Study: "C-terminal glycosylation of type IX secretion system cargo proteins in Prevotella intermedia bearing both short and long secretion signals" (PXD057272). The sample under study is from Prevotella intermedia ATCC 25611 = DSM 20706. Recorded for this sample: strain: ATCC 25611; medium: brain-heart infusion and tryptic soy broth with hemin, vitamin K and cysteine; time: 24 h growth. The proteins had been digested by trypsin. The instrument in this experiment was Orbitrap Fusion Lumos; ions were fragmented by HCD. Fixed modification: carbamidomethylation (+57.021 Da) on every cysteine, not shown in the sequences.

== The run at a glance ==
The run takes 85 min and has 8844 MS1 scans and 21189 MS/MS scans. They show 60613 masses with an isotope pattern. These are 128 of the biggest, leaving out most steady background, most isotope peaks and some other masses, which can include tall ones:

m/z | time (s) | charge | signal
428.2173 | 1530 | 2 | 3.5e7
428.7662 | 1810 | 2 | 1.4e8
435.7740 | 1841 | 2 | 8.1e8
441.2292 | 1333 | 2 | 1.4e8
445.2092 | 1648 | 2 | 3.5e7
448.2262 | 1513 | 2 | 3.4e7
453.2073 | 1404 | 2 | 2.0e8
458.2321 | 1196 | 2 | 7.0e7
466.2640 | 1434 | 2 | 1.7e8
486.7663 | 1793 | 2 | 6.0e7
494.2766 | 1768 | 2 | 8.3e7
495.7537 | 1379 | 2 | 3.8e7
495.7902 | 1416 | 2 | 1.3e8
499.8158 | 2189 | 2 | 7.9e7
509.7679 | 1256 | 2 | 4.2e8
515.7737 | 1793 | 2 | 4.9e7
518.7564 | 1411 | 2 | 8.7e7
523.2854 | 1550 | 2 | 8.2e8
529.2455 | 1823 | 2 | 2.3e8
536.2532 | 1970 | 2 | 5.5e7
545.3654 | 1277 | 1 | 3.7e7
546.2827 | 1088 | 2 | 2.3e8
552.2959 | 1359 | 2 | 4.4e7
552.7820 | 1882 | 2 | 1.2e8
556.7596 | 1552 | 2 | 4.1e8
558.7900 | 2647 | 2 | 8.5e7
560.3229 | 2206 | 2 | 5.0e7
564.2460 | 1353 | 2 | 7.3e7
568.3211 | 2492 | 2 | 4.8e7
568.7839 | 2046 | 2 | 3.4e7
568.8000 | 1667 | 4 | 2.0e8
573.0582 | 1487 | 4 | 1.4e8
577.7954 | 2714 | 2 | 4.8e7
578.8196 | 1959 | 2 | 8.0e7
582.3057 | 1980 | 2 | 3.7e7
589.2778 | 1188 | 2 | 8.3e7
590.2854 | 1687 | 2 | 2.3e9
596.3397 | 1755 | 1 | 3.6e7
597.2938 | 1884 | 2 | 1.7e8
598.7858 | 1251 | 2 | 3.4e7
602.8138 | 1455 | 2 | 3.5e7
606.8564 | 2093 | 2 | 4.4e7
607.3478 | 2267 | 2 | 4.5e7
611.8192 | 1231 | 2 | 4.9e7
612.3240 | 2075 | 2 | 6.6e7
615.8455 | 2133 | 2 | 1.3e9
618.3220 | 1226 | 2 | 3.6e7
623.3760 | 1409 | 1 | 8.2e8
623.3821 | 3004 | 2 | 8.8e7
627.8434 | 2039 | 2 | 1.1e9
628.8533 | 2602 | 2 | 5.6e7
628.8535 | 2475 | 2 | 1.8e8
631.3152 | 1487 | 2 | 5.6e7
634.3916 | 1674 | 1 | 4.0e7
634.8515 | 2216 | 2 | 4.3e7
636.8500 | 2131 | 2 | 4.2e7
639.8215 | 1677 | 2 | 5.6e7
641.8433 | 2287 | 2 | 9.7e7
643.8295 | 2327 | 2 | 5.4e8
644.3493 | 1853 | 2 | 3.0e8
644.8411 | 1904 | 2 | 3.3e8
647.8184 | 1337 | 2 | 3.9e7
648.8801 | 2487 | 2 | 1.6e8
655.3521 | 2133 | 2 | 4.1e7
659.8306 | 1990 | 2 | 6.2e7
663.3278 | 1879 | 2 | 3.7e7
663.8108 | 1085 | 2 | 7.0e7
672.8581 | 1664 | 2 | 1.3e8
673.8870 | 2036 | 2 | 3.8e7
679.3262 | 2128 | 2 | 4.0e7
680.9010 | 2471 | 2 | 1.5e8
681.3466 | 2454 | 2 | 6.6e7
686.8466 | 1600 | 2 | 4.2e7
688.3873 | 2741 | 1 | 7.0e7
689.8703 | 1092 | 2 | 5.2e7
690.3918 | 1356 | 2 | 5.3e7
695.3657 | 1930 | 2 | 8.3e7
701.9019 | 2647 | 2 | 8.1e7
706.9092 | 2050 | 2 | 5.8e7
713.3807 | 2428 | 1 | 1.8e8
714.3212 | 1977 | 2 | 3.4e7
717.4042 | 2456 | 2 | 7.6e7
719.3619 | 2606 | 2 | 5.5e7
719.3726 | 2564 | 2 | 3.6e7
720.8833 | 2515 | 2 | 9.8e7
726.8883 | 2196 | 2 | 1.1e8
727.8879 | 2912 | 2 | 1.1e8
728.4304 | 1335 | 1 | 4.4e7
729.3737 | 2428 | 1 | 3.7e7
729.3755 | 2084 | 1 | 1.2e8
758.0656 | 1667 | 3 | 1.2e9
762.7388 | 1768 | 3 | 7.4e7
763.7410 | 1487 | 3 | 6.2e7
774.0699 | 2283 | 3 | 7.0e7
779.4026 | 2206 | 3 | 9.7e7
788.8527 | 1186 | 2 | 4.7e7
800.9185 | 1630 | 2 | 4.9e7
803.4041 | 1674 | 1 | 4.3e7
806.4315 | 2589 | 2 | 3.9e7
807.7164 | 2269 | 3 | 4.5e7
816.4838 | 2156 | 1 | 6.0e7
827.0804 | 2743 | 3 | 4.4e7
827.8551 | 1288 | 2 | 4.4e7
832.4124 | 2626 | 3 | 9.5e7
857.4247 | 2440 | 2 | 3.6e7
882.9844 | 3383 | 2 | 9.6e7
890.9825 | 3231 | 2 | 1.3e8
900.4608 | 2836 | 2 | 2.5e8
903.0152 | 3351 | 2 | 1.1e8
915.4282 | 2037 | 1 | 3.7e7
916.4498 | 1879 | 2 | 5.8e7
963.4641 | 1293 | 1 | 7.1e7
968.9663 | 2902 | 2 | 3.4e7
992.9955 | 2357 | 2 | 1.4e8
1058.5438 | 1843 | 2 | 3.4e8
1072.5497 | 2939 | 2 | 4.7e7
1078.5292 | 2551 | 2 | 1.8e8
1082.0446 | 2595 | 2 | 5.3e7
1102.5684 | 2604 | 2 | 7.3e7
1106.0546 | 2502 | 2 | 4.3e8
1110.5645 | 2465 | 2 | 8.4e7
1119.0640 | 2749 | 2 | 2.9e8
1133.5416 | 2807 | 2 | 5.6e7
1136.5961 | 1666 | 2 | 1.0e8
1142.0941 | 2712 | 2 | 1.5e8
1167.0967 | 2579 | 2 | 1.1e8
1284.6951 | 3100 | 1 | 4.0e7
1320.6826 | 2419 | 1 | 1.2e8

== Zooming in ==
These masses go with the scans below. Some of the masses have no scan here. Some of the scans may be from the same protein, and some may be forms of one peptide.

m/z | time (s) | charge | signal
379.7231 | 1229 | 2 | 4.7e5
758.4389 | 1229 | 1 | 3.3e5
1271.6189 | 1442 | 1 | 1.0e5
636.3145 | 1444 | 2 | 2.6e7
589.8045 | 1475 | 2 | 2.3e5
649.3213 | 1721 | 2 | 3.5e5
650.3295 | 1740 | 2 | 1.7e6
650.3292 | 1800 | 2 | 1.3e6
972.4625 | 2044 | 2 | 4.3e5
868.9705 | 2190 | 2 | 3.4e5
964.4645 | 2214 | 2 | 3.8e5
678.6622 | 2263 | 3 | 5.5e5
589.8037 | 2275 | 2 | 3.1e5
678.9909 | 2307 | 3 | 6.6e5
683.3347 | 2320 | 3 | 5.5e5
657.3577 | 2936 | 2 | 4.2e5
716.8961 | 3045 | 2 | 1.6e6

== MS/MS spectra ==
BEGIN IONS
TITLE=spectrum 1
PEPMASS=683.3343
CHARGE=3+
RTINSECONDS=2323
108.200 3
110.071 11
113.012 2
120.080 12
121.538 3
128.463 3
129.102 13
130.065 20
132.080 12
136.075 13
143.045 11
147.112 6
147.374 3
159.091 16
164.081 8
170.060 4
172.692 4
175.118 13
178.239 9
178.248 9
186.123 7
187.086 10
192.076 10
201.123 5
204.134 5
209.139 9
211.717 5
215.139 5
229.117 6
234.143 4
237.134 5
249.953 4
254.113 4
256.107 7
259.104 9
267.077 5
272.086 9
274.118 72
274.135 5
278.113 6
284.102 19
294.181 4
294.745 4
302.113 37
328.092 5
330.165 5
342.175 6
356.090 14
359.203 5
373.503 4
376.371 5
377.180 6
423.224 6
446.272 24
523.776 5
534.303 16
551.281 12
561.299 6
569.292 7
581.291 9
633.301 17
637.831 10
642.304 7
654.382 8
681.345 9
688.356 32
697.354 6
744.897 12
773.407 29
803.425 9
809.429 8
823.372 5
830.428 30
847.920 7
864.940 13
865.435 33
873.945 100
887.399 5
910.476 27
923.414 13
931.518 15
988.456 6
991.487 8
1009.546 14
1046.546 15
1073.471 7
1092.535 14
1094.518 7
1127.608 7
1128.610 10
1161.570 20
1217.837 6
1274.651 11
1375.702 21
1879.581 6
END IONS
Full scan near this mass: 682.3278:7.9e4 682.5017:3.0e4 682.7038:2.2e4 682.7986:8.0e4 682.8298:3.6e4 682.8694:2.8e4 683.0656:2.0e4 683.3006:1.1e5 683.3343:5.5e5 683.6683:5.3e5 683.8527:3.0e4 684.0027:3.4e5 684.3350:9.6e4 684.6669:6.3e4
Proposed peptides:
#1 DWSNGLTLDDKEIDKE(+14.02)R	85%
Source protein: Peptidase M16 (CTI16_00765, A0AAJ3RJ54)
Ion assignments:
| m/z | ion |
|---|---|
| 159.091 | imm W |
| 175.118 | y1 |
| 201.123 | int(LD-28) |
| 215.139 | int(LT) |
| 229.117 | int(LD) |
| 259.104 | int(SNG) |
| 274.118 | a2 |
| 284.102 | b2-18 |
| 302.113 | b2 |
| 330.165 | int(TLD) |
| 446.272 | y3 |
| 523.776 | y8(2+) |
| 561.299 | y4 |
| 581.291 | y9(2+) |
| 637.831 | y10(2+) |
| 688.356 | y11(2+) |
| 744.897 | y12(2+) |
| 773.407 | y13(2+) |
| 803.425 | y6 |
| 830.428 | y14(2+) |
| 864.940 | y15-18(2+) |
| 865.435 | y15-17(2+) |
| 873.945 | y15(2+) |
| 931.518 | y7 |
| 1046.546 | y8 |
| 1161.570 | y9 |
| 1274.651 | y10 |
| 1375.702 | y11 |

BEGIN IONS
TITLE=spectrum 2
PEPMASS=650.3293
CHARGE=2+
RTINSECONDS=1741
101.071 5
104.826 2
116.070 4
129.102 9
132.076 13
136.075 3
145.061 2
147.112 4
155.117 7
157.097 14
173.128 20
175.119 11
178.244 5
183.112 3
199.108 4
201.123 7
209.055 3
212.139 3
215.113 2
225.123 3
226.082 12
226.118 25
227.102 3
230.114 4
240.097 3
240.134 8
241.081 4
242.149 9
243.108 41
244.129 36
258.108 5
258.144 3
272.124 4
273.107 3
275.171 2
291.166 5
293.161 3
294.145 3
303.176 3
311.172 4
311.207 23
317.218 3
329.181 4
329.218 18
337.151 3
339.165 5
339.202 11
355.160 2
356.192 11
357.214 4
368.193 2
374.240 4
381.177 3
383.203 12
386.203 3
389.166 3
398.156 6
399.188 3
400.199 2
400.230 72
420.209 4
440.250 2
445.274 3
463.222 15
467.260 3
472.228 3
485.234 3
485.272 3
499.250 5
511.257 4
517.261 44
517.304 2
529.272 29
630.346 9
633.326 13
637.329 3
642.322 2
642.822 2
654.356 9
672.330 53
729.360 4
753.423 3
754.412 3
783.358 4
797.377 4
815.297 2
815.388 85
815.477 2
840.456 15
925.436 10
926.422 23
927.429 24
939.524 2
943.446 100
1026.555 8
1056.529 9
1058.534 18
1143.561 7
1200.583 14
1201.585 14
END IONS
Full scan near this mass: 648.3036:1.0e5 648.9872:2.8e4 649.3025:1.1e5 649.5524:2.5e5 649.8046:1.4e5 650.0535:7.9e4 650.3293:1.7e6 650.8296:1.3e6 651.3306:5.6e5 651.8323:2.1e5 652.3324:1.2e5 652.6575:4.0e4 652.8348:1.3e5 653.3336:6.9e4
Proposed peptides:
#1 VGSIQE(+14.02)E(+14.02)EPQR	90%
Source protein: Peptidase M16 (CTI16_00765, A0AAJ3RJ54)
Ion assignments:
| m/z | ion |
|---|---|
| 101.071 | imm Q |
| 129.102 | a2 |
| 145.061 | int(GS) |
| 157.097 | b2 |
| 173.128 | int(SI-28) |
| 175.119 | y1 |
| 183.112 | int(SI-18) |
| 199.108 | int(EP-28) |
| 201.123 | int(SI) |
| 226.118 | b3-18 |
| 227.102 | int(EP) |
| 240.134 | int(GSI-18) |
| 242.149 | int(IQ) |
| 244.129 | b3 |
| 258.144 | int(GSI) |
| 272.124 | int(QE(+14.02)) |
| 273.107 | int(E(+14.02)E) |
| 303.176 | y2 |
| 311.172 | int(SIQ-18) |
| 329.181 | int(SIQ) |
| 329.218 | a4 |
| 337.151 | int(EPQ-18) |
| 339.202 | b4-18 |
| 355.160 | int(EPQ) |
| 357.214 | b4 |
| 383.203 | y3-17 |
| 386.203 | int(GSIQ) |
| 399.188 | y6-18(2+) |
| 400.230 | y3 |
| 463.222 | y7-18(2+) |
| 467.260 | b5-18 |
| 472.228 | y7(2+) |
| 485.272 | b5 |
| 511.257 | y4-18 |
| 529.272 | y4 |
| 672.330 | y5 |
| 797.377 | y6-18 |
| 815.388 | y6 |
| 925.436 | y7-18 |
| 926.422 | y7-17 |
| 927.429 | y7-17 13C |
| 943.446 | y7 |
| 1056.529 | y8 |
| 1143.561 | y9 |
| 1200.583 | y10 |
| 1201.585 | y10 13C |

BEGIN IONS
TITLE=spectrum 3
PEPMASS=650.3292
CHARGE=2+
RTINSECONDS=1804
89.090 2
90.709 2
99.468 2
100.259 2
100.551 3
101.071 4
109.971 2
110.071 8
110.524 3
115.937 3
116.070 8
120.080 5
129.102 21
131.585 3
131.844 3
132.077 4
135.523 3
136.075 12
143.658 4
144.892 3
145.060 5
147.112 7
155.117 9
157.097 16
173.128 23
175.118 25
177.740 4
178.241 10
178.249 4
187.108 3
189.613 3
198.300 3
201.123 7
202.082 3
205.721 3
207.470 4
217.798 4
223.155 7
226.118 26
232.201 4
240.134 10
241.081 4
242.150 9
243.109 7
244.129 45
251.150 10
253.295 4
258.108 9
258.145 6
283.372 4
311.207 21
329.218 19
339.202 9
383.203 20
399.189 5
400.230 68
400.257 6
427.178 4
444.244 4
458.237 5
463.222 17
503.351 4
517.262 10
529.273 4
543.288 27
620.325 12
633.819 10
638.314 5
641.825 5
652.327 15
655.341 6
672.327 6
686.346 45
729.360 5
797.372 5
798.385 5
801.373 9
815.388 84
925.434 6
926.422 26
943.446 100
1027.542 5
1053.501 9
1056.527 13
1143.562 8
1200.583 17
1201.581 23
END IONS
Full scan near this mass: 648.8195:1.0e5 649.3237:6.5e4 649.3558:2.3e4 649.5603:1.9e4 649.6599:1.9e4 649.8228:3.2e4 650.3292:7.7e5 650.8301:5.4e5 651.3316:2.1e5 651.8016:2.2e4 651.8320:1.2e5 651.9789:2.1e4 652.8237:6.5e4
The same precursor as scan 2. A modification may sit on another residue here, which would move the fragments between the two sites. Recurring here: that scan's b3, y1, y3, y6, y7, y8, y9 and y10.
Proposed peptides:
#1 VGSIQEE(+14.02)E(+14.02)PQR	70%
#2 VGSIQE(+14.02)EE(+14.02)PQR	15%
#3 VGSIQE(+14.02)E(+14.02)EPQR	5%
Same sequence; the site is what is uncertain.
Source protein: Peptidase M16 (CTI16_00765, A0AAJ3RJ54)
Ion assignments for the first candidate:
| m/z | ion |
|---|---|
| 101.071 | imm Q |
| 129.102 | a2 |
| 145.060 | int(GS) |
| 157.097 | b2 |
| 173.128 | int(SI-28) |
| 175.118 | y1 |
| 201.123 | int(SI) |
| 226.118 | b3-18 |
| 240.134 | int(GSI-18) |
| 242.150 | int(IQ) |
| 244.129 | b3 |
| 258.108 | int(QE) |
| 258.145 | int(GSI) |
| 339.202 | b4-18 |
| 383.203 | y3-17 |
| 399.189 | y6-18(2+) |
| 400.230 | y3 |
| 463.222 | y7-18(2+) |
| 543.288 | y4 |
| 686.346 | y5 |
| 797.372 | y6-18 |
| 815.388 | y6 |
| 925.434 | y7-18 |
| 926.422 | y7-17 |
| 943.446 | y7 |
| 1056.527 | y8 |
| 1143.562 | y9 |
| 1200.583 | y10 |
| 1201.581 | y10 13C |

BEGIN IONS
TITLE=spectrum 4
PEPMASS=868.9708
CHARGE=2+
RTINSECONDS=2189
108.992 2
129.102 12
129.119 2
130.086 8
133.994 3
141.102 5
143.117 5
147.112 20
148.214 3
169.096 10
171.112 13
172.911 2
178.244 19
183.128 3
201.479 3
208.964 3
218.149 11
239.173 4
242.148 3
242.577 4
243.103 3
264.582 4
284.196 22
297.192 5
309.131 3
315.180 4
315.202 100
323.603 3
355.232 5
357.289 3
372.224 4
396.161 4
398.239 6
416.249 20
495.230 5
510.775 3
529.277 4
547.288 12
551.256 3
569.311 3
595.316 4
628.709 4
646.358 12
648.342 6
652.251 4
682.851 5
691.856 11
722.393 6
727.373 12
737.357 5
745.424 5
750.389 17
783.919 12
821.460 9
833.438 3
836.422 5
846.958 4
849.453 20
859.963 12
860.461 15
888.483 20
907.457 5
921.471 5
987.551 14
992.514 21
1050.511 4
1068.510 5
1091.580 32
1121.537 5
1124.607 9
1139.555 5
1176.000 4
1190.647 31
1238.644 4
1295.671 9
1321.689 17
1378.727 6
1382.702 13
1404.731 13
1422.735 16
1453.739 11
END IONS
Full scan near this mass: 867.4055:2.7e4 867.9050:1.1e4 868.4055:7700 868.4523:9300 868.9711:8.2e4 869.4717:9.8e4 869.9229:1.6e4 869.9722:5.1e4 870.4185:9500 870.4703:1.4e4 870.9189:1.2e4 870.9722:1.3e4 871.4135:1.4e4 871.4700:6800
Proposed peptides:
#1 GLLATGNHVEVVMTPAK	99%
Source protein: a variant or close relative of Peptidase M16 (CTI16_00765, A0AAJ3RJ54)
Ion assignments:
| m/z | ion |
|---|---|
| 129.102 | y1-18 |
| 130.086 | y1-17 |
| 141.102 | int(PA-28) |
| 143.117 | a2 |
| 147.112 | y1 |
| 169.096 | int(PA) |
| 171.112 | b2 |
| 218.149 | y2 |
| 284.196 | b3 |
| 297.192 | y3-18 |
| 309.131 | int(GNH) |
| 315.202 | y3 |
| 355.232 | b4 |
| 398.239 | y4-18 |
| 416.249 | y4 |
| 529.277 | y5-18 |
| 547.288 | y5 |
| 646.358 | y6 |
| 682.851 | y13-18(2+) |
| 691.856 | y13(2+) |
| 727.373 | y14(2+) |
| 745.424 | y7 |
| 783.919 | y15(2+) |
| 859.963 | prec-18(2+) |
| 860.461 | prec-17(2+) |
| 992.514 | b10 |
| 1091.580 | b11 |
| 1190.647 | b12 |
| 1321.689 | b13 |
| 1382.702 | y13 |
| 1404.731 | b14-18 |
| 1422.735 | b14 |
| 1453.739 | y14 |

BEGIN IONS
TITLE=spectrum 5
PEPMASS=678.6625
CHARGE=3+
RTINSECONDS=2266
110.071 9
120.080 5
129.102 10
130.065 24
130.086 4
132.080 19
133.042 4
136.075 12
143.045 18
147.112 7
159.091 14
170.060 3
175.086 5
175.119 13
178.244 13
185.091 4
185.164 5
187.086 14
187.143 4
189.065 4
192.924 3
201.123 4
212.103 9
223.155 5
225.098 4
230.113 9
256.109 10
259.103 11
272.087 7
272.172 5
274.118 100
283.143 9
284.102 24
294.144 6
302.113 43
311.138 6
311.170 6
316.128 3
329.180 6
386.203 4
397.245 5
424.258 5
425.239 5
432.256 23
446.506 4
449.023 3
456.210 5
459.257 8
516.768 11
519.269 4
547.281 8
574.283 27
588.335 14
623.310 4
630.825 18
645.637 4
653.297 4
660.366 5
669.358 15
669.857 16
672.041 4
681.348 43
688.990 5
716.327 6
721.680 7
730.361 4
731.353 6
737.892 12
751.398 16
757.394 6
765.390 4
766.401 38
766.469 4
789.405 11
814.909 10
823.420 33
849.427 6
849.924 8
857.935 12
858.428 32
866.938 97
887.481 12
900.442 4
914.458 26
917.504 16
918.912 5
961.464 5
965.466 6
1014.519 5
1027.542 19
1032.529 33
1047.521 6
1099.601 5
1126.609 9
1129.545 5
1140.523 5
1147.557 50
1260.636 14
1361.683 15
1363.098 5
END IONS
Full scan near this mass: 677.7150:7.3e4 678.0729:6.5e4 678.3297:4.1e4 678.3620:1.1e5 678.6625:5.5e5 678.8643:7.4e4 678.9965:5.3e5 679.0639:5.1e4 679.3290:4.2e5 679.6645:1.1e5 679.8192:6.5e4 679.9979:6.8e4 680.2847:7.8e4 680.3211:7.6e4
Compared with scan 1, the neutral mass is about 14.02 Da lighter. The peaks in common include scan 1's b2 and y1. Shifted by that mass: that scan's y3 to 432.256, y4 to 547.281, y6 to 789.405, y7 to 917.504, y8 to 1032.529.
Proposed peptides:
#1 DWSNGLTLDDKEIDKER	99%
Source protein: Peptidase M16 (CTI16_00765, A0AAJ3RJ54)
Ion assignments:
| m/z | ion |
|---|---|
| 159.091 | imm W |
| 175.119 | y1 |
| 259.103 | int(SNG) |
| 274.118 | a2 |
| 284.102 | b2-18 |
| 302.113 | b2 |
| 386.203 | y6-18(2+) |
| 432.256 | y3 |
| 459.257 | y7(2+) |
| 516.768 | y8(2+) |
| 547.281 | y4 |
| 574.283 | y9(2+) |
| 630.825 | y10(2+) |
| 660.366 | y5 |
| 681.348 | y11(2+) |
| 737.892 | y12(2+) |
| 757.394 | y13-18(2+) |
| 766.401 | y13(2+) |
| 789.405 | y6 |
| 814.909 | y14-17(2+) |
| 823.420 | y14(2+) |
| 857.935 | y15-18(2+) |
| 858.428 | y15-17(2+) |
| 866.938 | y15(2+) |
| 917.504 | y7 |
| 1014.519 | y8-18 |
| 1032.529 | y8 |
| 1129.545 | y9-18 |
| 1147.557 | y9 |
| 1260.636 | y10 |
| 1361.683 | y11 |
Likely interfering peptide: QTVLYYGPSSLK/2 at m/z 678.36, with y1 147.112, b2 230.113, b3 329.180, y6 588.335, y7 751.398, y8 914.458, y9 1027.542, y10 1126.609

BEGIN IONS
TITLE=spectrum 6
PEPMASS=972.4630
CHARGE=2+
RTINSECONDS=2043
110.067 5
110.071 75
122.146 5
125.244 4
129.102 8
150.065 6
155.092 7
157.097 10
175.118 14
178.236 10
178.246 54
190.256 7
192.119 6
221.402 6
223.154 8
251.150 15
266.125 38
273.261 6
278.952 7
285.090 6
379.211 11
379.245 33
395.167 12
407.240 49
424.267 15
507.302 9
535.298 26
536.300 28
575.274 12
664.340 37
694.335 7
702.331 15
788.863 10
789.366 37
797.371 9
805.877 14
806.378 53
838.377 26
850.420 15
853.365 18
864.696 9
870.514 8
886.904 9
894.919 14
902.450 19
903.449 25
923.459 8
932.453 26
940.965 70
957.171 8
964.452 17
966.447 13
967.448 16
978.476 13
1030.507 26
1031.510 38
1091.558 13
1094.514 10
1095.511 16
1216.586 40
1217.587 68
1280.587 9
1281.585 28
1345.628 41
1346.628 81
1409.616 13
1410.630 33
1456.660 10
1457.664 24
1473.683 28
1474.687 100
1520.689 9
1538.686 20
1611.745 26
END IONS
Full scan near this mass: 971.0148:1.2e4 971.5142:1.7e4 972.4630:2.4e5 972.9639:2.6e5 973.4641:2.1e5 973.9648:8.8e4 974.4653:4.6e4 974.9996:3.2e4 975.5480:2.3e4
Proposed peptides:
#1 GVIHQEWQLSQNAM(+15.99)MR	55%
#2 GVIHQEWQLSQNAMM(+15.99)R	45%
Same sequence; the site is what is uncertain.
Source protein: Peptidase M16 (CTI16_00765, A0AAJ3RJ54)
Ion assignments for the first candidate:
| m/z | ion |
|---|---|
| 110.071 | imm H |
| 129.102 | a2 |
| 157.097 | b2 |
| 175.118 | y1 |
| 379.211 | int(IHQ) |
| 379.245 | a4 |
| 395.167 | int(HQE) |
| 407.240 | b4 |
| 507.302 | a5 |
| 535.298 | b5 |
| 664.340 | b6 |
| 702.331 | b12-17(2+) |
| 789.366 | y7-64 |
| 850.420 | b7 |
| 853.365 | y7 |
| 902.450 | y8-64 |
| 966.447 | y8 |
| 967.448 | y8 13C |
| 978.476 | b8 |
| 1030.507 | y9-64 |
| 1091.558 | b9 |
| 1094.514 | y9 |
| 1216.586 | y10-64 |
| 1280.587 | y10 |
| 1345.628 | y11-64 |
| 1409.616 | y11 |
| 1473.683 | y12-64 |

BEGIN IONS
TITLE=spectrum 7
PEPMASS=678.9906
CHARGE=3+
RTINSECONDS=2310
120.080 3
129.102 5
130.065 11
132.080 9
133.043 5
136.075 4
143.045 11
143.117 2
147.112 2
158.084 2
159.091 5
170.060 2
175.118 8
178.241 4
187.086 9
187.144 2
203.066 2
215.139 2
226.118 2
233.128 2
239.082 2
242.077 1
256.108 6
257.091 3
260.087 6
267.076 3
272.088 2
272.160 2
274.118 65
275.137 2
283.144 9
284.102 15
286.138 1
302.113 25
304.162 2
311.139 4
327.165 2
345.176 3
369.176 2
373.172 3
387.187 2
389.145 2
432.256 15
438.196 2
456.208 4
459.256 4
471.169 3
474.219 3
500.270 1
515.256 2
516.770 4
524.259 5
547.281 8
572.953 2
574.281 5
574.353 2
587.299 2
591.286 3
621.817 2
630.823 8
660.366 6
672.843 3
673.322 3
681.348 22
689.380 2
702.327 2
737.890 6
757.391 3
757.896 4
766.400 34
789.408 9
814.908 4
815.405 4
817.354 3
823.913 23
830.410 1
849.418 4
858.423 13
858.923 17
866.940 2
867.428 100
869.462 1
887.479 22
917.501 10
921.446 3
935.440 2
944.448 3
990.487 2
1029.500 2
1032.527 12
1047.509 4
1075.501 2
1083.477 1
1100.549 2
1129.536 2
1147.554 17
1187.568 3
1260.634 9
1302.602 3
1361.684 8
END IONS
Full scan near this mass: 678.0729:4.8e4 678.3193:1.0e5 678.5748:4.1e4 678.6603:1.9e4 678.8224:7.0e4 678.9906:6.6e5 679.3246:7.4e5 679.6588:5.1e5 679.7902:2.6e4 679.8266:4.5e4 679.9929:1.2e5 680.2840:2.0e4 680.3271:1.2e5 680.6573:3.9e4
Relative to scan 5, the neutral mass is about 0.98 Da heavier. Shared peaks include that scan's y9, y9(2+), y10, y10(2+), y11, y11(2+), y12(2+) and y13(2+). Moved by the same mass, divided by the ion's charge: that scan's y14(2+) to 823.913, y15(2+) to 867.428.
Proposed peptides:
#1 DWSN(+0.98)GLTLDDKEIDKER	99%
Source protein: Peptidase M16 (CTI16_00765, A0AAJ3RJ54)
Ion assignments:
| m/z | ion |
|---|---|
| 159.091 | imm W |
| 175.118 | y1 |
| 187.144 | int(LT-28) |
| 203.066 | int(SN(+0.98)) |
| 215.139 | int(LT) |
| 242.077 | int(SN(+0.98)G-18) |
| 260.087 | int(SN(+0.98)G) |
| 272.160 | int(GLT) |
| 274.118 | a2 |
| 284.102 | b2-18 |
| 286.138 | int(N(+0.98)GL) |
| 302.113 | b2 |
| 304.162 | y2 |
| 373.172 | int(DKE) |
| 387.187 | int(N(+0.98)GLT) |
| 389.145 | b3 |
| 432.256 | y3 |
| 459.256 | y7(2+) |
| 516.770 | y8(2+) |
| 547.281 | y4 |
| 574.281 | y9(2+) |
| 621.817 | y10-18(2+) |
| 630.823 | y10(2+) |
| 660.366 | y5 |
| 681.348 | y11(2+) |
| 737.890 | y12(2+) |
| 757.391 | y13-18(2+) |
| 757.896 | y13-18(2+) 13C |
| 766.400 | y13(2+) |
| 789.408 | y6 |
| 814.908 | y14-18(2+) |
| 815.405 | y14-17(2+) |
| 823.913 | y14(2+) |
| 858.423 | y15-18(2+) |
| 858.923 | y15-17(2+) |
| 867.428 | y15(2+) |
| 917.501 | y7 |
| 1032.527 | y8 |
| 1129.536 | y9-18 |
| 1147.554 | y9 |
| 1260.634 | y10 |
| 1361.684 | y11 |

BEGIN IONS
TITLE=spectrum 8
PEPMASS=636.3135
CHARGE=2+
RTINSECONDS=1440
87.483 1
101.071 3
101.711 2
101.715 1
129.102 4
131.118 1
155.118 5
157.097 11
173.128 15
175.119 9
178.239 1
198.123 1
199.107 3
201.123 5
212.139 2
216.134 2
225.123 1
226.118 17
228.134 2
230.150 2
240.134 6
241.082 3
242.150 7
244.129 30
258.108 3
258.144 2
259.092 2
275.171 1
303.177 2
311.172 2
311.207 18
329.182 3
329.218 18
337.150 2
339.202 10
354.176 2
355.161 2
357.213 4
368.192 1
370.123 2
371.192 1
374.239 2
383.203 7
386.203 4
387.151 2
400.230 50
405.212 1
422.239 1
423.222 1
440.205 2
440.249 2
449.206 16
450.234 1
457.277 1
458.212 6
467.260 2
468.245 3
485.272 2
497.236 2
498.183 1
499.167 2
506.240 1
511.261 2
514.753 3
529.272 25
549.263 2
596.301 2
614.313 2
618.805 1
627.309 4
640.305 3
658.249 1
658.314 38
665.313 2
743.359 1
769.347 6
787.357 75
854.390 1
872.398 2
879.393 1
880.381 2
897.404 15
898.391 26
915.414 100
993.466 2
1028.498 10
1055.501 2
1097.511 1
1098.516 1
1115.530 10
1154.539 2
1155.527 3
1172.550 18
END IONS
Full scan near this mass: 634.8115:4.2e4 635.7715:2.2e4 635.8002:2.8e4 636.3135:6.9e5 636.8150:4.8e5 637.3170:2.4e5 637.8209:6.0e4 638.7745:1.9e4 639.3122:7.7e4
Compared with scan 2, this peptide measures about 28.03 Da lighter. The peaks in common include scan 2's b2, b3, b4, b5, y1, y2, y3 and y4. Shifted by that mass, divided by the ion's charge: scan 2's y6 to 787.357, y7 to 915.414, y7(2+) to 458.212, y8 to 1028.498, y9 to 1115.530.
Proposed peptides:
#1 VGSIQEEEPQR	99%
Source protein: Peptidase M16 (CTI16_00765, A0AAJ3RJ54)
Ion assignments:
| m/z | ion |
|---|---|
| 101.071 | imm Q |
| 129.102 | a2 |
| 157.097 | b2 |
| 173.128 | int(SI-28) |
| 175.119 | y1 |
| 201.123 | int(SI) |
| 216.134 | a3 |
| 226.118 | b3-18 |
| 240.134 | int(GSI-18) |
| 241.082 | int(EE-18) |
| 242.150 | int(IQ) |
| 244.129 | b3 |
| 258.108 | int(QE) |
| 258.144 | int(GSI) |
| 259.092 | int(EE) |
| 303.177 | y2 |
| 311.172 | int(SIQ-18) |
| 329.182 | int(SIQ) |
| 329.218 | a4 |
| 337.150 | int(EPQ-18) |
| 339.202 | b4-18 |
| 355.161 | int(EPQ) |
| 357.213 | b4 |
| 371.192 | int(IQE) |
| 383.203 | y3-17 |
| 386.203 | int(GSIQ) |
| 387.151 | int(QEE) |
| 400.230 | y3 |
| 449.206 | y7-18(2+) |
| 457.277 | a5 |
| 458.212 | y7(2+) |
| 467.260 | b5-18 |
| 468.245 | b5-17 |
| 485.272 | b5 |
| 506.240 | y8-17(2+) |
| 511.261 | y4-18 |
| 514.753 | y8(2+) |
| 529.272 | y4 |
| 549.263 | y9-18(2+) |
| 596.301 | b6-18 |
| 614.313 | b6 |
| 627.309 | prec-18(2+) |
| 640.305 | y5-18 |
| 658.314 | y5 |
| 743.359 | b7 |
| 769.347 | y6-18 |
| 787.357 | y6 |
| 854.390 | b8-18 |
| 872.398 | b8 |
| 897.404 | y7-18 |
| 898.391 | y7-17 |
| 915.414 | y7 |
| 1028.498 | y8 |
| 1097.511 | b10 |
| 1098.516 | b10 13C |
| 1115.530 | y9 |
| 1154.539 | y10-18 |
| 1155.527 | y10-17 |
| 1172.550 | y10 |

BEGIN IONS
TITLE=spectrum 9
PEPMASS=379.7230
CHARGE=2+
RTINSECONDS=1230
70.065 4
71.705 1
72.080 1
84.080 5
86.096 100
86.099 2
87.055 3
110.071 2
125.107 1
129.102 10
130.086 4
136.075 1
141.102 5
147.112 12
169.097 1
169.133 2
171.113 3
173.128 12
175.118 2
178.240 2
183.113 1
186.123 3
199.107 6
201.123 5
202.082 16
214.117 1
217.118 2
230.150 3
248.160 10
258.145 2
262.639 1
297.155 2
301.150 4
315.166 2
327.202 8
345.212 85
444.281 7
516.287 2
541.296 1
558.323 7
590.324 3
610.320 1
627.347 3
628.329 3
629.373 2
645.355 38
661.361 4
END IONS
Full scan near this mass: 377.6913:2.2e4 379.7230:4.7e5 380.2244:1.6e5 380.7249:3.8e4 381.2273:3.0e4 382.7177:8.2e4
Proposed peptides:
#1 ISNVPTK	99%
Source protein: Peptidase M16 (CTI16_00765, A0AAJ3RJ54)
Ion assignments:
| m/z | ion |
|---|---|
| 70.065 | imm P |
| 72.080 | imm V |
| 84.080 | imm K-17 |
| 86.096 | imm L/I |
| 87.055 | imm N |
| 129.102 | y1-18 |
| 130.086 | y1-17 |
| 147.112 | y1 |
| 171.113 | int(PT-28) |
| 173.128 | a2 |
| 183.113 | b2-18 |
| 186.123 | int(NV-28) |
| 199.107 | int(PT) |
| 201.123 | b2 |
| 202.082 | int(SN) |
| 214.117 | int(NV) |
| 230.150 | y2-18 |
| 248.160 | y2 |
| 297.155 | b3-18 |
| 301.150 | int(SNV) |
| 315.166 | b3 |
| 327.202 | y3-18 |
| 345.212 | y3 |
| 444.281 | y4 |
| 541.296 | y5-17 |
| 558.323 | y5 |
| 627.347 | y6-18 |
| 628.329 | y6-17 |
| 645.355 | y6 |

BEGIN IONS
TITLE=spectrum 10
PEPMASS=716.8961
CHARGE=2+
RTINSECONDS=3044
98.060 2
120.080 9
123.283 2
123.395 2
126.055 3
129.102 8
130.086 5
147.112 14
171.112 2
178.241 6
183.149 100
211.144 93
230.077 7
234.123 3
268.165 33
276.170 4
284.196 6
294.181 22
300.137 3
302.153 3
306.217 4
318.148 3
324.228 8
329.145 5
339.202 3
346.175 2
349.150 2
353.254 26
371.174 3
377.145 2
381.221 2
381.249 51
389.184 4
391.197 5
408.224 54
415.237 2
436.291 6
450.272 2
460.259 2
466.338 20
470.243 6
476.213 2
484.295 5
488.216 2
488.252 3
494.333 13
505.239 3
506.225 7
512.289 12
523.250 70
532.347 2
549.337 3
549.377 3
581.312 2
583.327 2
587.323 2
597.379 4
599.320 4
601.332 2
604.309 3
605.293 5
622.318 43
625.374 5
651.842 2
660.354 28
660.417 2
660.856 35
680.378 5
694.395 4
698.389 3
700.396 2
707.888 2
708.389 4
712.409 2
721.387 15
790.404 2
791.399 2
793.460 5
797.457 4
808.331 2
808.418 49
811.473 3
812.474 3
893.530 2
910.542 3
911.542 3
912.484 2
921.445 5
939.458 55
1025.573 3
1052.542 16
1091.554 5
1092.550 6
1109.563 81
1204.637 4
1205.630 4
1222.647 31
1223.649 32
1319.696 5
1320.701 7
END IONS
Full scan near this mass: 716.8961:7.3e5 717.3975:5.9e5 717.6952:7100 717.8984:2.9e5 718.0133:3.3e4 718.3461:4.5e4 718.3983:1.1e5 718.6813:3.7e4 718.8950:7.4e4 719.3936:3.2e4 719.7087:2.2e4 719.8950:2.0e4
Proposed peptides:
#1 LPIGLMSVVDNFK	99%
Source protein: Peptidase M16 (CTI16_00765, A0AAJ3RJ54)
Ion assignments:
| m/z | ion |
|---|---|
| 120.080 | imm F |
| 129.102 | y1-18 |
| 130.086 | y1-17 |
| 147.112 | y1 |
| 171.112 | int(IG) |
| 183.149 | a2 |
| 211.144 | b2 |
| 230.077 | int(DN) |
| 268.165 | int(PIG) |
| 276.170 | y2-18 |
| 284.196 | int(IGL) |
| 294.181 | y2 |
| 300.137 | int(MSV-18) |
| 302.153 | int(GLM) |
| 306.217 | b3-18 |
| 318.148 | int(MSV) |
| 324.228 | b3 |
| 329.145 | int(VDN) |
| 353.254 | a4 |
| 377.145 | int(DNF) |
| 381.249 | b4 |
| 389.184 | int(GLMS) |
| 391.197 | y3-17 |
| 408.224 | y3 |
| 415.237 | int(IGLM) |
| 466.338 | a5 |
| 476.213 | int(VDNF) |
| 494.333 | b5 |
| 505.239 | y4-18 |
| 506.225 | y4-17 |
| 512.289 | int(PIGLM) |
| 523.250 | y4 |
| 597.379 | a6 |
| 599.320 | int(PIGLMS) |
| 604.309 | y5-18 |
| 605.293 | y5-17 |
| 622.318 | y5 |
| 625.374 | b6 |
| 651.842 | y12-17(2+) |
| 660.354 | y12(2+) |
| 660.856 | y12(2+) 13C |
| 694.395 | b7-18 |
| 707.888 | prec-18(2+) |
| 708.389 | prec-17(2+) |
| 712.409 | b7 |
| 721.387 | y6 |
| 790.404 | y7-18 |
| 791.399 | y7-17 |
| 793.460 | b8-18 |
| 808.418 | y7 |
| 811.473 | b8 |
| 812.474 | b8 13C |
| 910.542 | b9 |
| 911.542 | b9 13C |
| 921.445 | y8-18 |
| 939.458 | y8 |
| 1025.573 | b10 |
| 1052.542 | y9 |
| 1091.554 | y10-18 |
| 1092.550 | y10-18 13C |
| 1109.563 | y10 |
| 1204.637 | y11-18 |
| 1205.630 | y11-17 |
| 1222.647 | y11 |
| 1223.649 | y11 13C |
| 1319.696 | y12 |
| 1320.701 | y12 13C |

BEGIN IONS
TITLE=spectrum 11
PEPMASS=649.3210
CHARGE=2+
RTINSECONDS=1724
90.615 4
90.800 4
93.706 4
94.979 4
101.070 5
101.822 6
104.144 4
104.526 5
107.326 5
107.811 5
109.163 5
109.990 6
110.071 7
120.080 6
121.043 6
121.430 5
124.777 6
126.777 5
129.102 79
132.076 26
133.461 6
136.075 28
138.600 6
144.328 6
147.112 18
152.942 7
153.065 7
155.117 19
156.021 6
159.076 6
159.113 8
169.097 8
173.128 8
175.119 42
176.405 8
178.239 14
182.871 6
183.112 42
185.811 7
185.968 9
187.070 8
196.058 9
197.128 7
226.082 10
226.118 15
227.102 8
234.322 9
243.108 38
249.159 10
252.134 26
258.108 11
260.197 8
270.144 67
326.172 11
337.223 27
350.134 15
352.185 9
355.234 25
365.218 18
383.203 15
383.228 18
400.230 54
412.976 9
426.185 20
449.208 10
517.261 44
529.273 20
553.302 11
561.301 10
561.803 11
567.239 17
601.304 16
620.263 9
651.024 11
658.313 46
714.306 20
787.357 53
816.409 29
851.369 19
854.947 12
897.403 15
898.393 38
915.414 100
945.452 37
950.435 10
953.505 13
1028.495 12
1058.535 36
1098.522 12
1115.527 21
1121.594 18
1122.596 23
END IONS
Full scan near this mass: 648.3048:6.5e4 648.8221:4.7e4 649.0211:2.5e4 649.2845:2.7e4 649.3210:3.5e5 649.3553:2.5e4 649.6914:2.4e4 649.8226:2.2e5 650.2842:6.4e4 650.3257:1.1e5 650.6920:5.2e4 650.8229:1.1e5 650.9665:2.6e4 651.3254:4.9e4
Against scan 8, this peptide measures about 26.02 Da heavier. The peaks in common include that scan's y1, y3, y4, y5, y6, y7, y8 and y9. Shifted by that mass: that scan's b2 to 183.112, b3 to 270.144, b4 to 383.228.
Proposed peptides:
#1 (+26.02)-VGSIQEEEPQR	90%
Source protein: Peptidase M16 (CTI16_00765, A0AAJ3RJ54)
Ion assignments:
| m/z | ion |
|---|---|
| 101.070 | imm Q |
| 155.117 | a2 |
| 175.119 | y1 |
| 183.112 | b2 |
| 252.134 | b3-18 |
| 270.144 | b3 |
| 355.234 | a4 |
| 365.218 | b4-18 |
| 383.203 | y3-17 |
| 383.228 | b4 |
| 400.230 | y3 |
| 449.208 | y7-18(2+) |
| 529.273 | y4 |
| 658.313 | y5 |
| 787.357 | y6 |
| 897.403 | y7-18 |
| 898.393 | y7-17 |
| 915.414 | y7 |
| 1028.495 | y8 |
| 1115.527 | y9 |

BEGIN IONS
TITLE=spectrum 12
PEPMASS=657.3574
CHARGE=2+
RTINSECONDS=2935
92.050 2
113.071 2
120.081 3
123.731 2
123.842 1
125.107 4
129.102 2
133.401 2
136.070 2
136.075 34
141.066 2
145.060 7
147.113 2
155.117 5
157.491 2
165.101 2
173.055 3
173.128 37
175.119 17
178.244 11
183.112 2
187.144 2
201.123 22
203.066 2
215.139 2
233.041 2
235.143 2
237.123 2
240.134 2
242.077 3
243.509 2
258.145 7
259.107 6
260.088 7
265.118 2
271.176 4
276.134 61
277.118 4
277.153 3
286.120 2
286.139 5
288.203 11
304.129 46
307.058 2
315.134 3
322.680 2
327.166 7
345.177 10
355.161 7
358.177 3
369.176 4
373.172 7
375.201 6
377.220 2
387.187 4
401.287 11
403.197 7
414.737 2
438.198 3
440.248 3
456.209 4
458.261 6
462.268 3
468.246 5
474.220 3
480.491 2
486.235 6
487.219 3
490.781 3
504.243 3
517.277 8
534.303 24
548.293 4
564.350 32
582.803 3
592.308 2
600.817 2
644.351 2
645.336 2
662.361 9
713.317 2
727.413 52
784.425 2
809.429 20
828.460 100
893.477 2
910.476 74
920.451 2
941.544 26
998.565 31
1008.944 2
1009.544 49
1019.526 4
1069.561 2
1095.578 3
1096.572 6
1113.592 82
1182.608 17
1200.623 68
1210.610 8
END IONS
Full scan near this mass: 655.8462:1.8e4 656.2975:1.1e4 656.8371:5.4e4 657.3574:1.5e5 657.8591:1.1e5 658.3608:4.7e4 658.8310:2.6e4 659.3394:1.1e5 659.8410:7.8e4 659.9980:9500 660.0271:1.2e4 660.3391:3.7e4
Proposed peptides:
#1 LSN(+0.98)GLTYYILR	99%
Source protein: Peptidase M16 (CTI16_00765, A0AAJ3RJ54)
Ion assignments:
| m/z | ion |
|---|---|
| 136.075 | imm Y |
| 145.060 | int(N(+0.98)G-28) |
| 173.055 | int(N(+0.98)G) |
| 173.128 | a2 |
| 175.119 | y1 |
| 183.112 | b2-18 |
| 187.144 | int(LT-28) |
| 201.123 | b2 |
| 203.066 | int(SN(+0.98)) |
| 215.139 | int(LT) |
| 237.123 | int(TY-28) |
| 242.077 | int(SN(+0.98)G-18) |
| 260.088 | int(SN(+0.98)G) |
| 265.118 | int(TY) |
| 271.176 | y2-17 |
| 277.153 | int(YI) |
| 286.139 | int(N(+0.98)GL) |
| 288.203 | y2 |
| 345.177 | a4 |
| 355.161 | b4-18 |
| 373.172 | b4 |
| 387.187 | int(N(+0.98)GLT) |
| 401.287 | y3 |
| 414.737 | y6(2+) |
| 462.268 | y7-18(2+) |
| 468.246 | b5-18 |
| 490.781 | y8-18(2+) |
| 548.293 | y9-18(2+) |
| 564.350 | y4 |
| 592.308 | y10-17(2+) |
| 600.817 | y10(2+) |
| 727.413 | y5 |
| 828.460 | y6 |
| 941.544 | y7 |
| 998.565 | y8 |
| 1095.578 | y9-18 |
| 1096.572 | y9-17 |
| 1113.592 | y9 |
| 1182.608 | y10-18 |
| 1200.623 | y10 |

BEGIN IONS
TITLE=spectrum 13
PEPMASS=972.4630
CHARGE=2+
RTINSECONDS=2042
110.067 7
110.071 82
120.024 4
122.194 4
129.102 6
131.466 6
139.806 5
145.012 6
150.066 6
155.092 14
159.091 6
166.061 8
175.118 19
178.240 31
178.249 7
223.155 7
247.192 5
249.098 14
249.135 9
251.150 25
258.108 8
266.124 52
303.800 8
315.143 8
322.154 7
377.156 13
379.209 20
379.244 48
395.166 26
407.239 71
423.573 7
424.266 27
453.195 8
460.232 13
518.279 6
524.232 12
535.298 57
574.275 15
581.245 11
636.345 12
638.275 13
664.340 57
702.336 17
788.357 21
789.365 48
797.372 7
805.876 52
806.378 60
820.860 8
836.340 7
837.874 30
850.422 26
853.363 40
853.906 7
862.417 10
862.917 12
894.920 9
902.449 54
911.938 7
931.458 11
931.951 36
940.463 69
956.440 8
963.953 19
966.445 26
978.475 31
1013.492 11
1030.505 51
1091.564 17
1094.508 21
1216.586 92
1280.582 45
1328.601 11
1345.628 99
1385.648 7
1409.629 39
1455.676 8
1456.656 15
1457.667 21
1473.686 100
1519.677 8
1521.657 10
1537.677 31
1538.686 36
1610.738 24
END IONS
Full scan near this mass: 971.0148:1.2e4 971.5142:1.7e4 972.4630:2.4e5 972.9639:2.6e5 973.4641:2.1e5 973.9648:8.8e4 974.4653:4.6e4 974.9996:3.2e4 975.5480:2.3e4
Proposed peptides:
#1 GVIHQEWQLSQNAMM(+15.99)R	85%
#2 GVIHQEWQLSQNAM(+15.99)MR	10%
Same sequence; the site is what is uncertain.
Source protein: Peptidase M16 (CTI16_00765, A0AAJ3RJ54)
Ion assignments for the first candidate:
| m/z | ion |
|---|---|
| 110.071 | imm H |
| 129.102 | a2 |
| 159.091 | imm W |
| 175.118 | y1 |
| 322.154 | y2 |
| 377.156 | int(HQE-18) |
| 379.209 | int(IHQ) |
| 379.244 | a4 |
| 395.166 | int(HQE) |
| 407.239 | b4 |
| 453.195 | y3 |
| 460.232 | y4-64 |
| 524.232 | y4 |
| 535.298 | b5 |
| 574.275 | y5-64 |
| 581.245 | int(HQEW) |
| 636.345 | a6 |
| 638.275 | y5 |
| 664.340 | b6 |
| 702.336 | b12-17(2+) |
| 789.365 | y7-64 |
| 805.876 | y13-64(2+) |
| 806.378 | y13-64(2+) 13C |
| 836.340 | y7-17 |
| 837.874 | y13(2+) |
| 850.422 | b7 |
| 853.363 | y7 |
| 902.449 | y8-64 |
| 940.463 | prec-64(2+) |
| 963.953 | prec-17(2+) |
| 966.445 | y8 |
| 978.475 | b8 |
| 1030.505 | y9-64 |
| 1091.564 | b9 |
| 1094.508 | y9 |
| 1216.586 | y10-64 |
| 1280.582 | y10 |
| 1345.628 | y11-64 |
| 1409.629 | y11 |
| 1473.686 | y12-64 |
| 1519.677 | y12-18 |
| 1537.677 | y12 |
| 1538.686 | y12 13C |
| 1610.738 | y13-64 |

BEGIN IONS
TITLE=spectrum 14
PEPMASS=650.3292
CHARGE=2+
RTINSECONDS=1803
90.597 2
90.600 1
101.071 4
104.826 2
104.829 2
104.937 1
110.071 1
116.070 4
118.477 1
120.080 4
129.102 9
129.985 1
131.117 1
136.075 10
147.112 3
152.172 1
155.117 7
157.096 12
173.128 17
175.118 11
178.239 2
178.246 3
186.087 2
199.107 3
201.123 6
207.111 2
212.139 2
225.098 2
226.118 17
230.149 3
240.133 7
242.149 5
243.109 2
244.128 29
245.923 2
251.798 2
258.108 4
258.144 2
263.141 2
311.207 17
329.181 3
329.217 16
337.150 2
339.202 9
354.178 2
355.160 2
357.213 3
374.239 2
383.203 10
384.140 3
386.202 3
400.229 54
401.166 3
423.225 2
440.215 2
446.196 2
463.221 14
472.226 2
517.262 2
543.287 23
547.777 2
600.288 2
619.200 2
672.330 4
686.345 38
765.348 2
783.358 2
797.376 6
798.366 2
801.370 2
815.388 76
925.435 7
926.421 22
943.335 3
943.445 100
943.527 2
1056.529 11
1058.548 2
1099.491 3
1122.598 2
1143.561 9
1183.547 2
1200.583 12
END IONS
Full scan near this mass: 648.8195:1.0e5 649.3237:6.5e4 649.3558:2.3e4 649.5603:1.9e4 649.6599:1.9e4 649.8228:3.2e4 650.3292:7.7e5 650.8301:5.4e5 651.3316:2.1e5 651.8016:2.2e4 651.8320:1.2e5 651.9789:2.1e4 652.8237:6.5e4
Same precursor as scan 2. A modification may sit on another residue here, which would move the fragments between the two sites. The peaks in common include scan 2's y1, y3, y6, y7, y7(2+), y8, y9 and y10.
Proposed peptides:
#1 VGSIQEE(+14.02)E(+14.02)PQR	75%
#2 VGSIQE(+14.02)EE(+14.02)PQR	10%
Same sequence; the site is what is uncertain.
Source protein: Peptidase M16 (CTI16_00765, A0AAJ3RJ54)
Ion assignments for the first candidate:
| m/z | ion |
|---|---|
| 101.071 | imm Q |
| 129.102 | a2 |
| 157.096 | b2 |
| 173.128 | int(SI-28) |
| 175.118 | y1 |
| 201.123 | int(SI) |
| 226.118 | b3-18 |
| 240.133 | int(GSI-18) |
| 242.149 | int(IQ) |
| 244.128 | b3 |
| 258.108 | int(QE) |
| 258.144 | int(GSI) |
| 329.181 | int(SIQ) |
| 329.217 | a4 |
| 339.202 | b4-18 |
| 357.213 | b4 |
| 383.203 | y3-17 |
| 386.202 | int(GSIQ) |
| 400.229 | y3 |
| 401.166 | int(QEE(+14.02)) |
| 463.221 | y7-18(2+) |
| 472.226 | y7(2+) |
| 543.287 | y4 |
| 686.345 | y5 |
| 797.376 | y6-18 |
| 798.366 | y6-17 |
| 815.388 | y6 |
| 925.435 | y7-18 |
| 926.421 | y7-17 |
| 943.445 | y7 |
| 1056.529 | y8 |
| 1143.561 | y9 |
| 1183.547 | y10-17 |
| 1200.583 | y10 |

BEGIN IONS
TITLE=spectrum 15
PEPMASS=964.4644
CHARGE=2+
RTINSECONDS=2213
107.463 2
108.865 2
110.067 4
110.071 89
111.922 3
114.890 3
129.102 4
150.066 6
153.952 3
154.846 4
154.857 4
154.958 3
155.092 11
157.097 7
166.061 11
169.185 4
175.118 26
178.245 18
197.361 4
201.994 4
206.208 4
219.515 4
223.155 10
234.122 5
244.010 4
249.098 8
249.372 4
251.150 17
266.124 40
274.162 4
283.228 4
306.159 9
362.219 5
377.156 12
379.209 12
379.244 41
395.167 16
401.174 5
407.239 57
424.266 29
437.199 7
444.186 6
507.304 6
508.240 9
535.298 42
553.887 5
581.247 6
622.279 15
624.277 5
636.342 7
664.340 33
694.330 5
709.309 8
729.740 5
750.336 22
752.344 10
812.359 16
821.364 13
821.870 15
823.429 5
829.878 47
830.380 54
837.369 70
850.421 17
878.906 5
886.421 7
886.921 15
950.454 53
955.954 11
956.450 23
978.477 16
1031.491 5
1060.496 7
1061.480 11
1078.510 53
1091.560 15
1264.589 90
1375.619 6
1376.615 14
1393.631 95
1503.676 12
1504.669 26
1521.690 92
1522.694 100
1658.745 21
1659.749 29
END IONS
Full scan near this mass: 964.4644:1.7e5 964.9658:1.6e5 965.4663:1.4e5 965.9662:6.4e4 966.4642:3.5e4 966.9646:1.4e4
Compared with scan 13, this peptide measures about 16.00 Da lighter. The peaks in common include that scan's b4, b5, b6, b7, b8, b9 and y1. Shifted by that mass: scan 13's y2 to 306.159, y3 to 437.199, y4 to 508.240, y5 to 622.279, y7 to 837.369.
Proposed peptides:
#1 GVIHQEWQLSQNAMMR	99%
Source protein: Peptidase M16 (CTI16_00765, A0AAJ3RJ54)
Ion assignments:
| m/z | ion |
|---|---|
| 110.071 | imm H |
| 129.102 | a2 |
| 157.097 | b2 |
| 175.118 | y1 |
| 223.155 | int(IH-28) |
| 251.150 | int(IH) |
| 266.124 | int(HQ) |
| 306.159 | y2 |
| 377.156 | int(HQE-18) |
| 379.209 | int(IHQ) |
| 379.244 | a4 |
| 395.167 | int(HQE) |
| 401.174 | int(SQNA) |
| 407.239 | b4 |
| 437.199 | y3 |
| 444.186 | int(QEW) |
| 507.304 | a5 |
| 508.240 | y4 |
| 535.298 | b5 |
| 581.247 | int(HQEW) |
| 622.279 | y5 |
| 636.342 | a6 |
| 664.340 | b6 |
| 750.336 | y6 |
| 752.344 | y12-18(2+) |
| 821.364 | y13-17(2+) |
| 821.870 | y13-17(2+) 13C |
| 829.878 | y13(2+) |
| 830.380 | y13(2+) 13C |
| 837.369 | y7 |
| 850.421 | b7 |
| 886.421 | y14(2+) |
| 950.454 | y8 |
| 955.954 | prec-17(2+) |
| 956.450 | prec-17(2+) 13C |
| 978.477 | b8 |
| 1060.496 | y9-18 |
| 1061.480 | y9-17 |
| 1078.510 | y9 |
| 1091.560 | b9 |
| 1264.589 | y10 |
| 1375.619 | y11-18 |
| 1376.615 | y11-17 |
| 1393.631 | y11 |
| 1503.676 | y12-18 |
| 1504.669 | y12-17 |
| 1521.690 | y12 |
| 1522.694 | y12 13C |
| 1658.745 | y13 |
| 1659.749 | y13 13C |

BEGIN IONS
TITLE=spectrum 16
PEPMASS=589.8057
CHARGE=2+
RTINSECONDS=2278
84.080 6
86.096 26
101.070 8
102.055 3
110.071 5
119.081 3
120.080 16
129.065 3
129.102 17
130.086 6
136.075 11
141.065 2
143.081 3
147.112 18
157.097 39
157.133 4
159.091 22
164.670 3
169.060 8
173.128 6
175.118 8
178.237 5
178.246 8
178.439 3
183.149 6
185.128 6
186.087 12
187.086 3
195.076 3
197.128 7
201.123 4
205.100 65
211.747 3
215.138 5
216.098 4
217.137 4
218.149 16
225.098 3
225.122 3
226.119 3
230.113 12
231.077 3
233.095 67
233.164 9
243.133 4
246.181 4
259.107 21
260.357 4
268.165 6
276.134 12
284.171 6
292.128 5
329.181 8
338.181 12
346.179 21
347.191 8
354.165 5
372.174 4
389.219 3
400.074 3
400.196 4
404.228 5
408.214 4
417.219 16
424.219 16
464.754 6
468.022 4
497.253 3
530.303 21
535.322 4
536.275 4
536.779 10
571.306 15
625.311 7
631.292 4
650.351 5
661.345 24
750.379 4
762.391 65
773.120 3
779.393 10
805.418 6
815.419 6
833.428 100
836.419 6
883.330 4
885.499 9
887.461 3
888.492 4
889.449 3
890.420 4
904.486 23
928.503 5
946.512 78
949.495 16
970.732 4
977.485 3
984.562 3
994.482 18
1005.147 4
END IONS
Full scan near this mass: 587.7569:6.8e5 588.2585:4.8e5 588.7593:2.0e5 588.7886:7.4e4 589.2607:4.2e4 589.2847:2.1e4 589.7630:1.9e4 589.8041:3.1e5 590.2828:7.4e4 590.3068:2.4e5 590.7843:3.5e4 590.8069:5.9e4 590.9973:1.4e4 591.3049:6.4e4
Proposed peptides:
#1 TMIATMLNQR	99%
Source protein: a variant or close relative of Peptidase M16 (CTI16_00765, A0AAJ3RJ54)
Ion assignments:
| m/z | ion |
|---|---|
| 86.096 | imm L/I |
| 101.070 | imm Q |
| 157.133 | int(IA-28) |
| 175.118 | y1 |
| 185.128 | int(IA) |
| 205.100 | a2 |
| 233.095 | b2 |
| 346.179 | b3 |
| 389.219 | a4 |
| 400.196 | y3-17 |
| 408.214 | y7-18(2+) |
| 417.219 | b4 |
| 464.754 | y8-18(2+) |
| 530.303 | y4 |
| 631.292 | b6-18 |
| 661.345 | y5 |
| 762.391 | b7 |
| 815.419 | y7-18 |
| 833.428 | y7 |
| 928.503 | y8-18 |
| 946.512 | y8 |

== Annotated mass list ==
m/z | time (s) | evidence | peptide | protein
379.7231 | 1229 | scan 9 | ISNVPTK | Peptidase M16 (A0AAJ3RJ54)
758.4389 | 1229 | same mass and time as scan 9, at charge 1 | ISNVPTK | Peptidase M16 (A0AAJ3RJ54)
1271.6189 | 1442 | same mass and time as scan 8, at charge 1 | VGSIQEEEPQR | Peptidase M16 (A0AAJ3RJ54)
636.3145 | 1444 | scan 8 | VGSIQEEEPQR | Peptidase M16 (A0AAJ3RJ54)
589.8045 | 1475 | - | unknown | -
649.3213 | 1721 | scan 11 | (+26.02)-VGSIQEEEPQR | Peptidase M16 (A0AAJ3RJ54)
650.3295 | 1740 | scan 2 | VGSIQE(+14.02)E(+14.02)EPQR | Peptidase M16 (A0AAJ3RJ54)
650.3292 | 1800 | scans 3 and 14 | VGSIQEE(+14.02)E(+14.02)PQR (site uncertain) | Peptidase M16 (A0AAJ3RJ54)
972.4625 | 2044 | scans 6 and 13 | GVIHQEWQLSQNAMM(+15.99)R (site uncertain) | Peptidase M16 (A0AAJ3RJ54)
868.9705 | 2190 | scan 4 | GLLATGNHVEVVMTPAK | a variant or close relative of Peptidase M16 (A0AAJ3RJ54)
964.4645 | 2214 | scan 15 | GVIHQEWQLSQNAMMR | Peptidase M16 (A0AAJ3RJ54)
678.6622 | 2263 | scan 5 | DWSNGLTLDDKEIDKER | Peptidase M16 (A0AAJ3RJ54)
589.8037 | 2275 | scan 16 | TMIATMLNQR | a variant or close relative of Peptidase M16 (A0AAJ3RJ54)
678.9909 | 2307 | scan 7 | DWSN(+0.98)GLTLDDKEIDKER | Peptidase M16 (A0AAJ3RJ54)
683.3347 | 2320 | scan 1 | DWSNGLTLDDKEIDKE(+14.02)R | Peptidase M16 (A0AAJ3RJ54)
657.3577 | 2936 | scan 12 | LSN(+0.98)GLTYYILR | Peptidase M16 (A0AAJ3RJ54)
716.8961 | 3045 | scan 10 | LPIGLMSVVDNFK | Peptidase M16 (A0AAJ3RJ54)

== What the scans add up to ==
- Scans 1, 2, 3, 4, 5, 6, 7, 8, 9, 10, 11, 12, 13, 14, 15 and 16: 8 peptides of Peptidase M16 (CTI16_00765, A0AAJ3RJ54) or of its close relatives.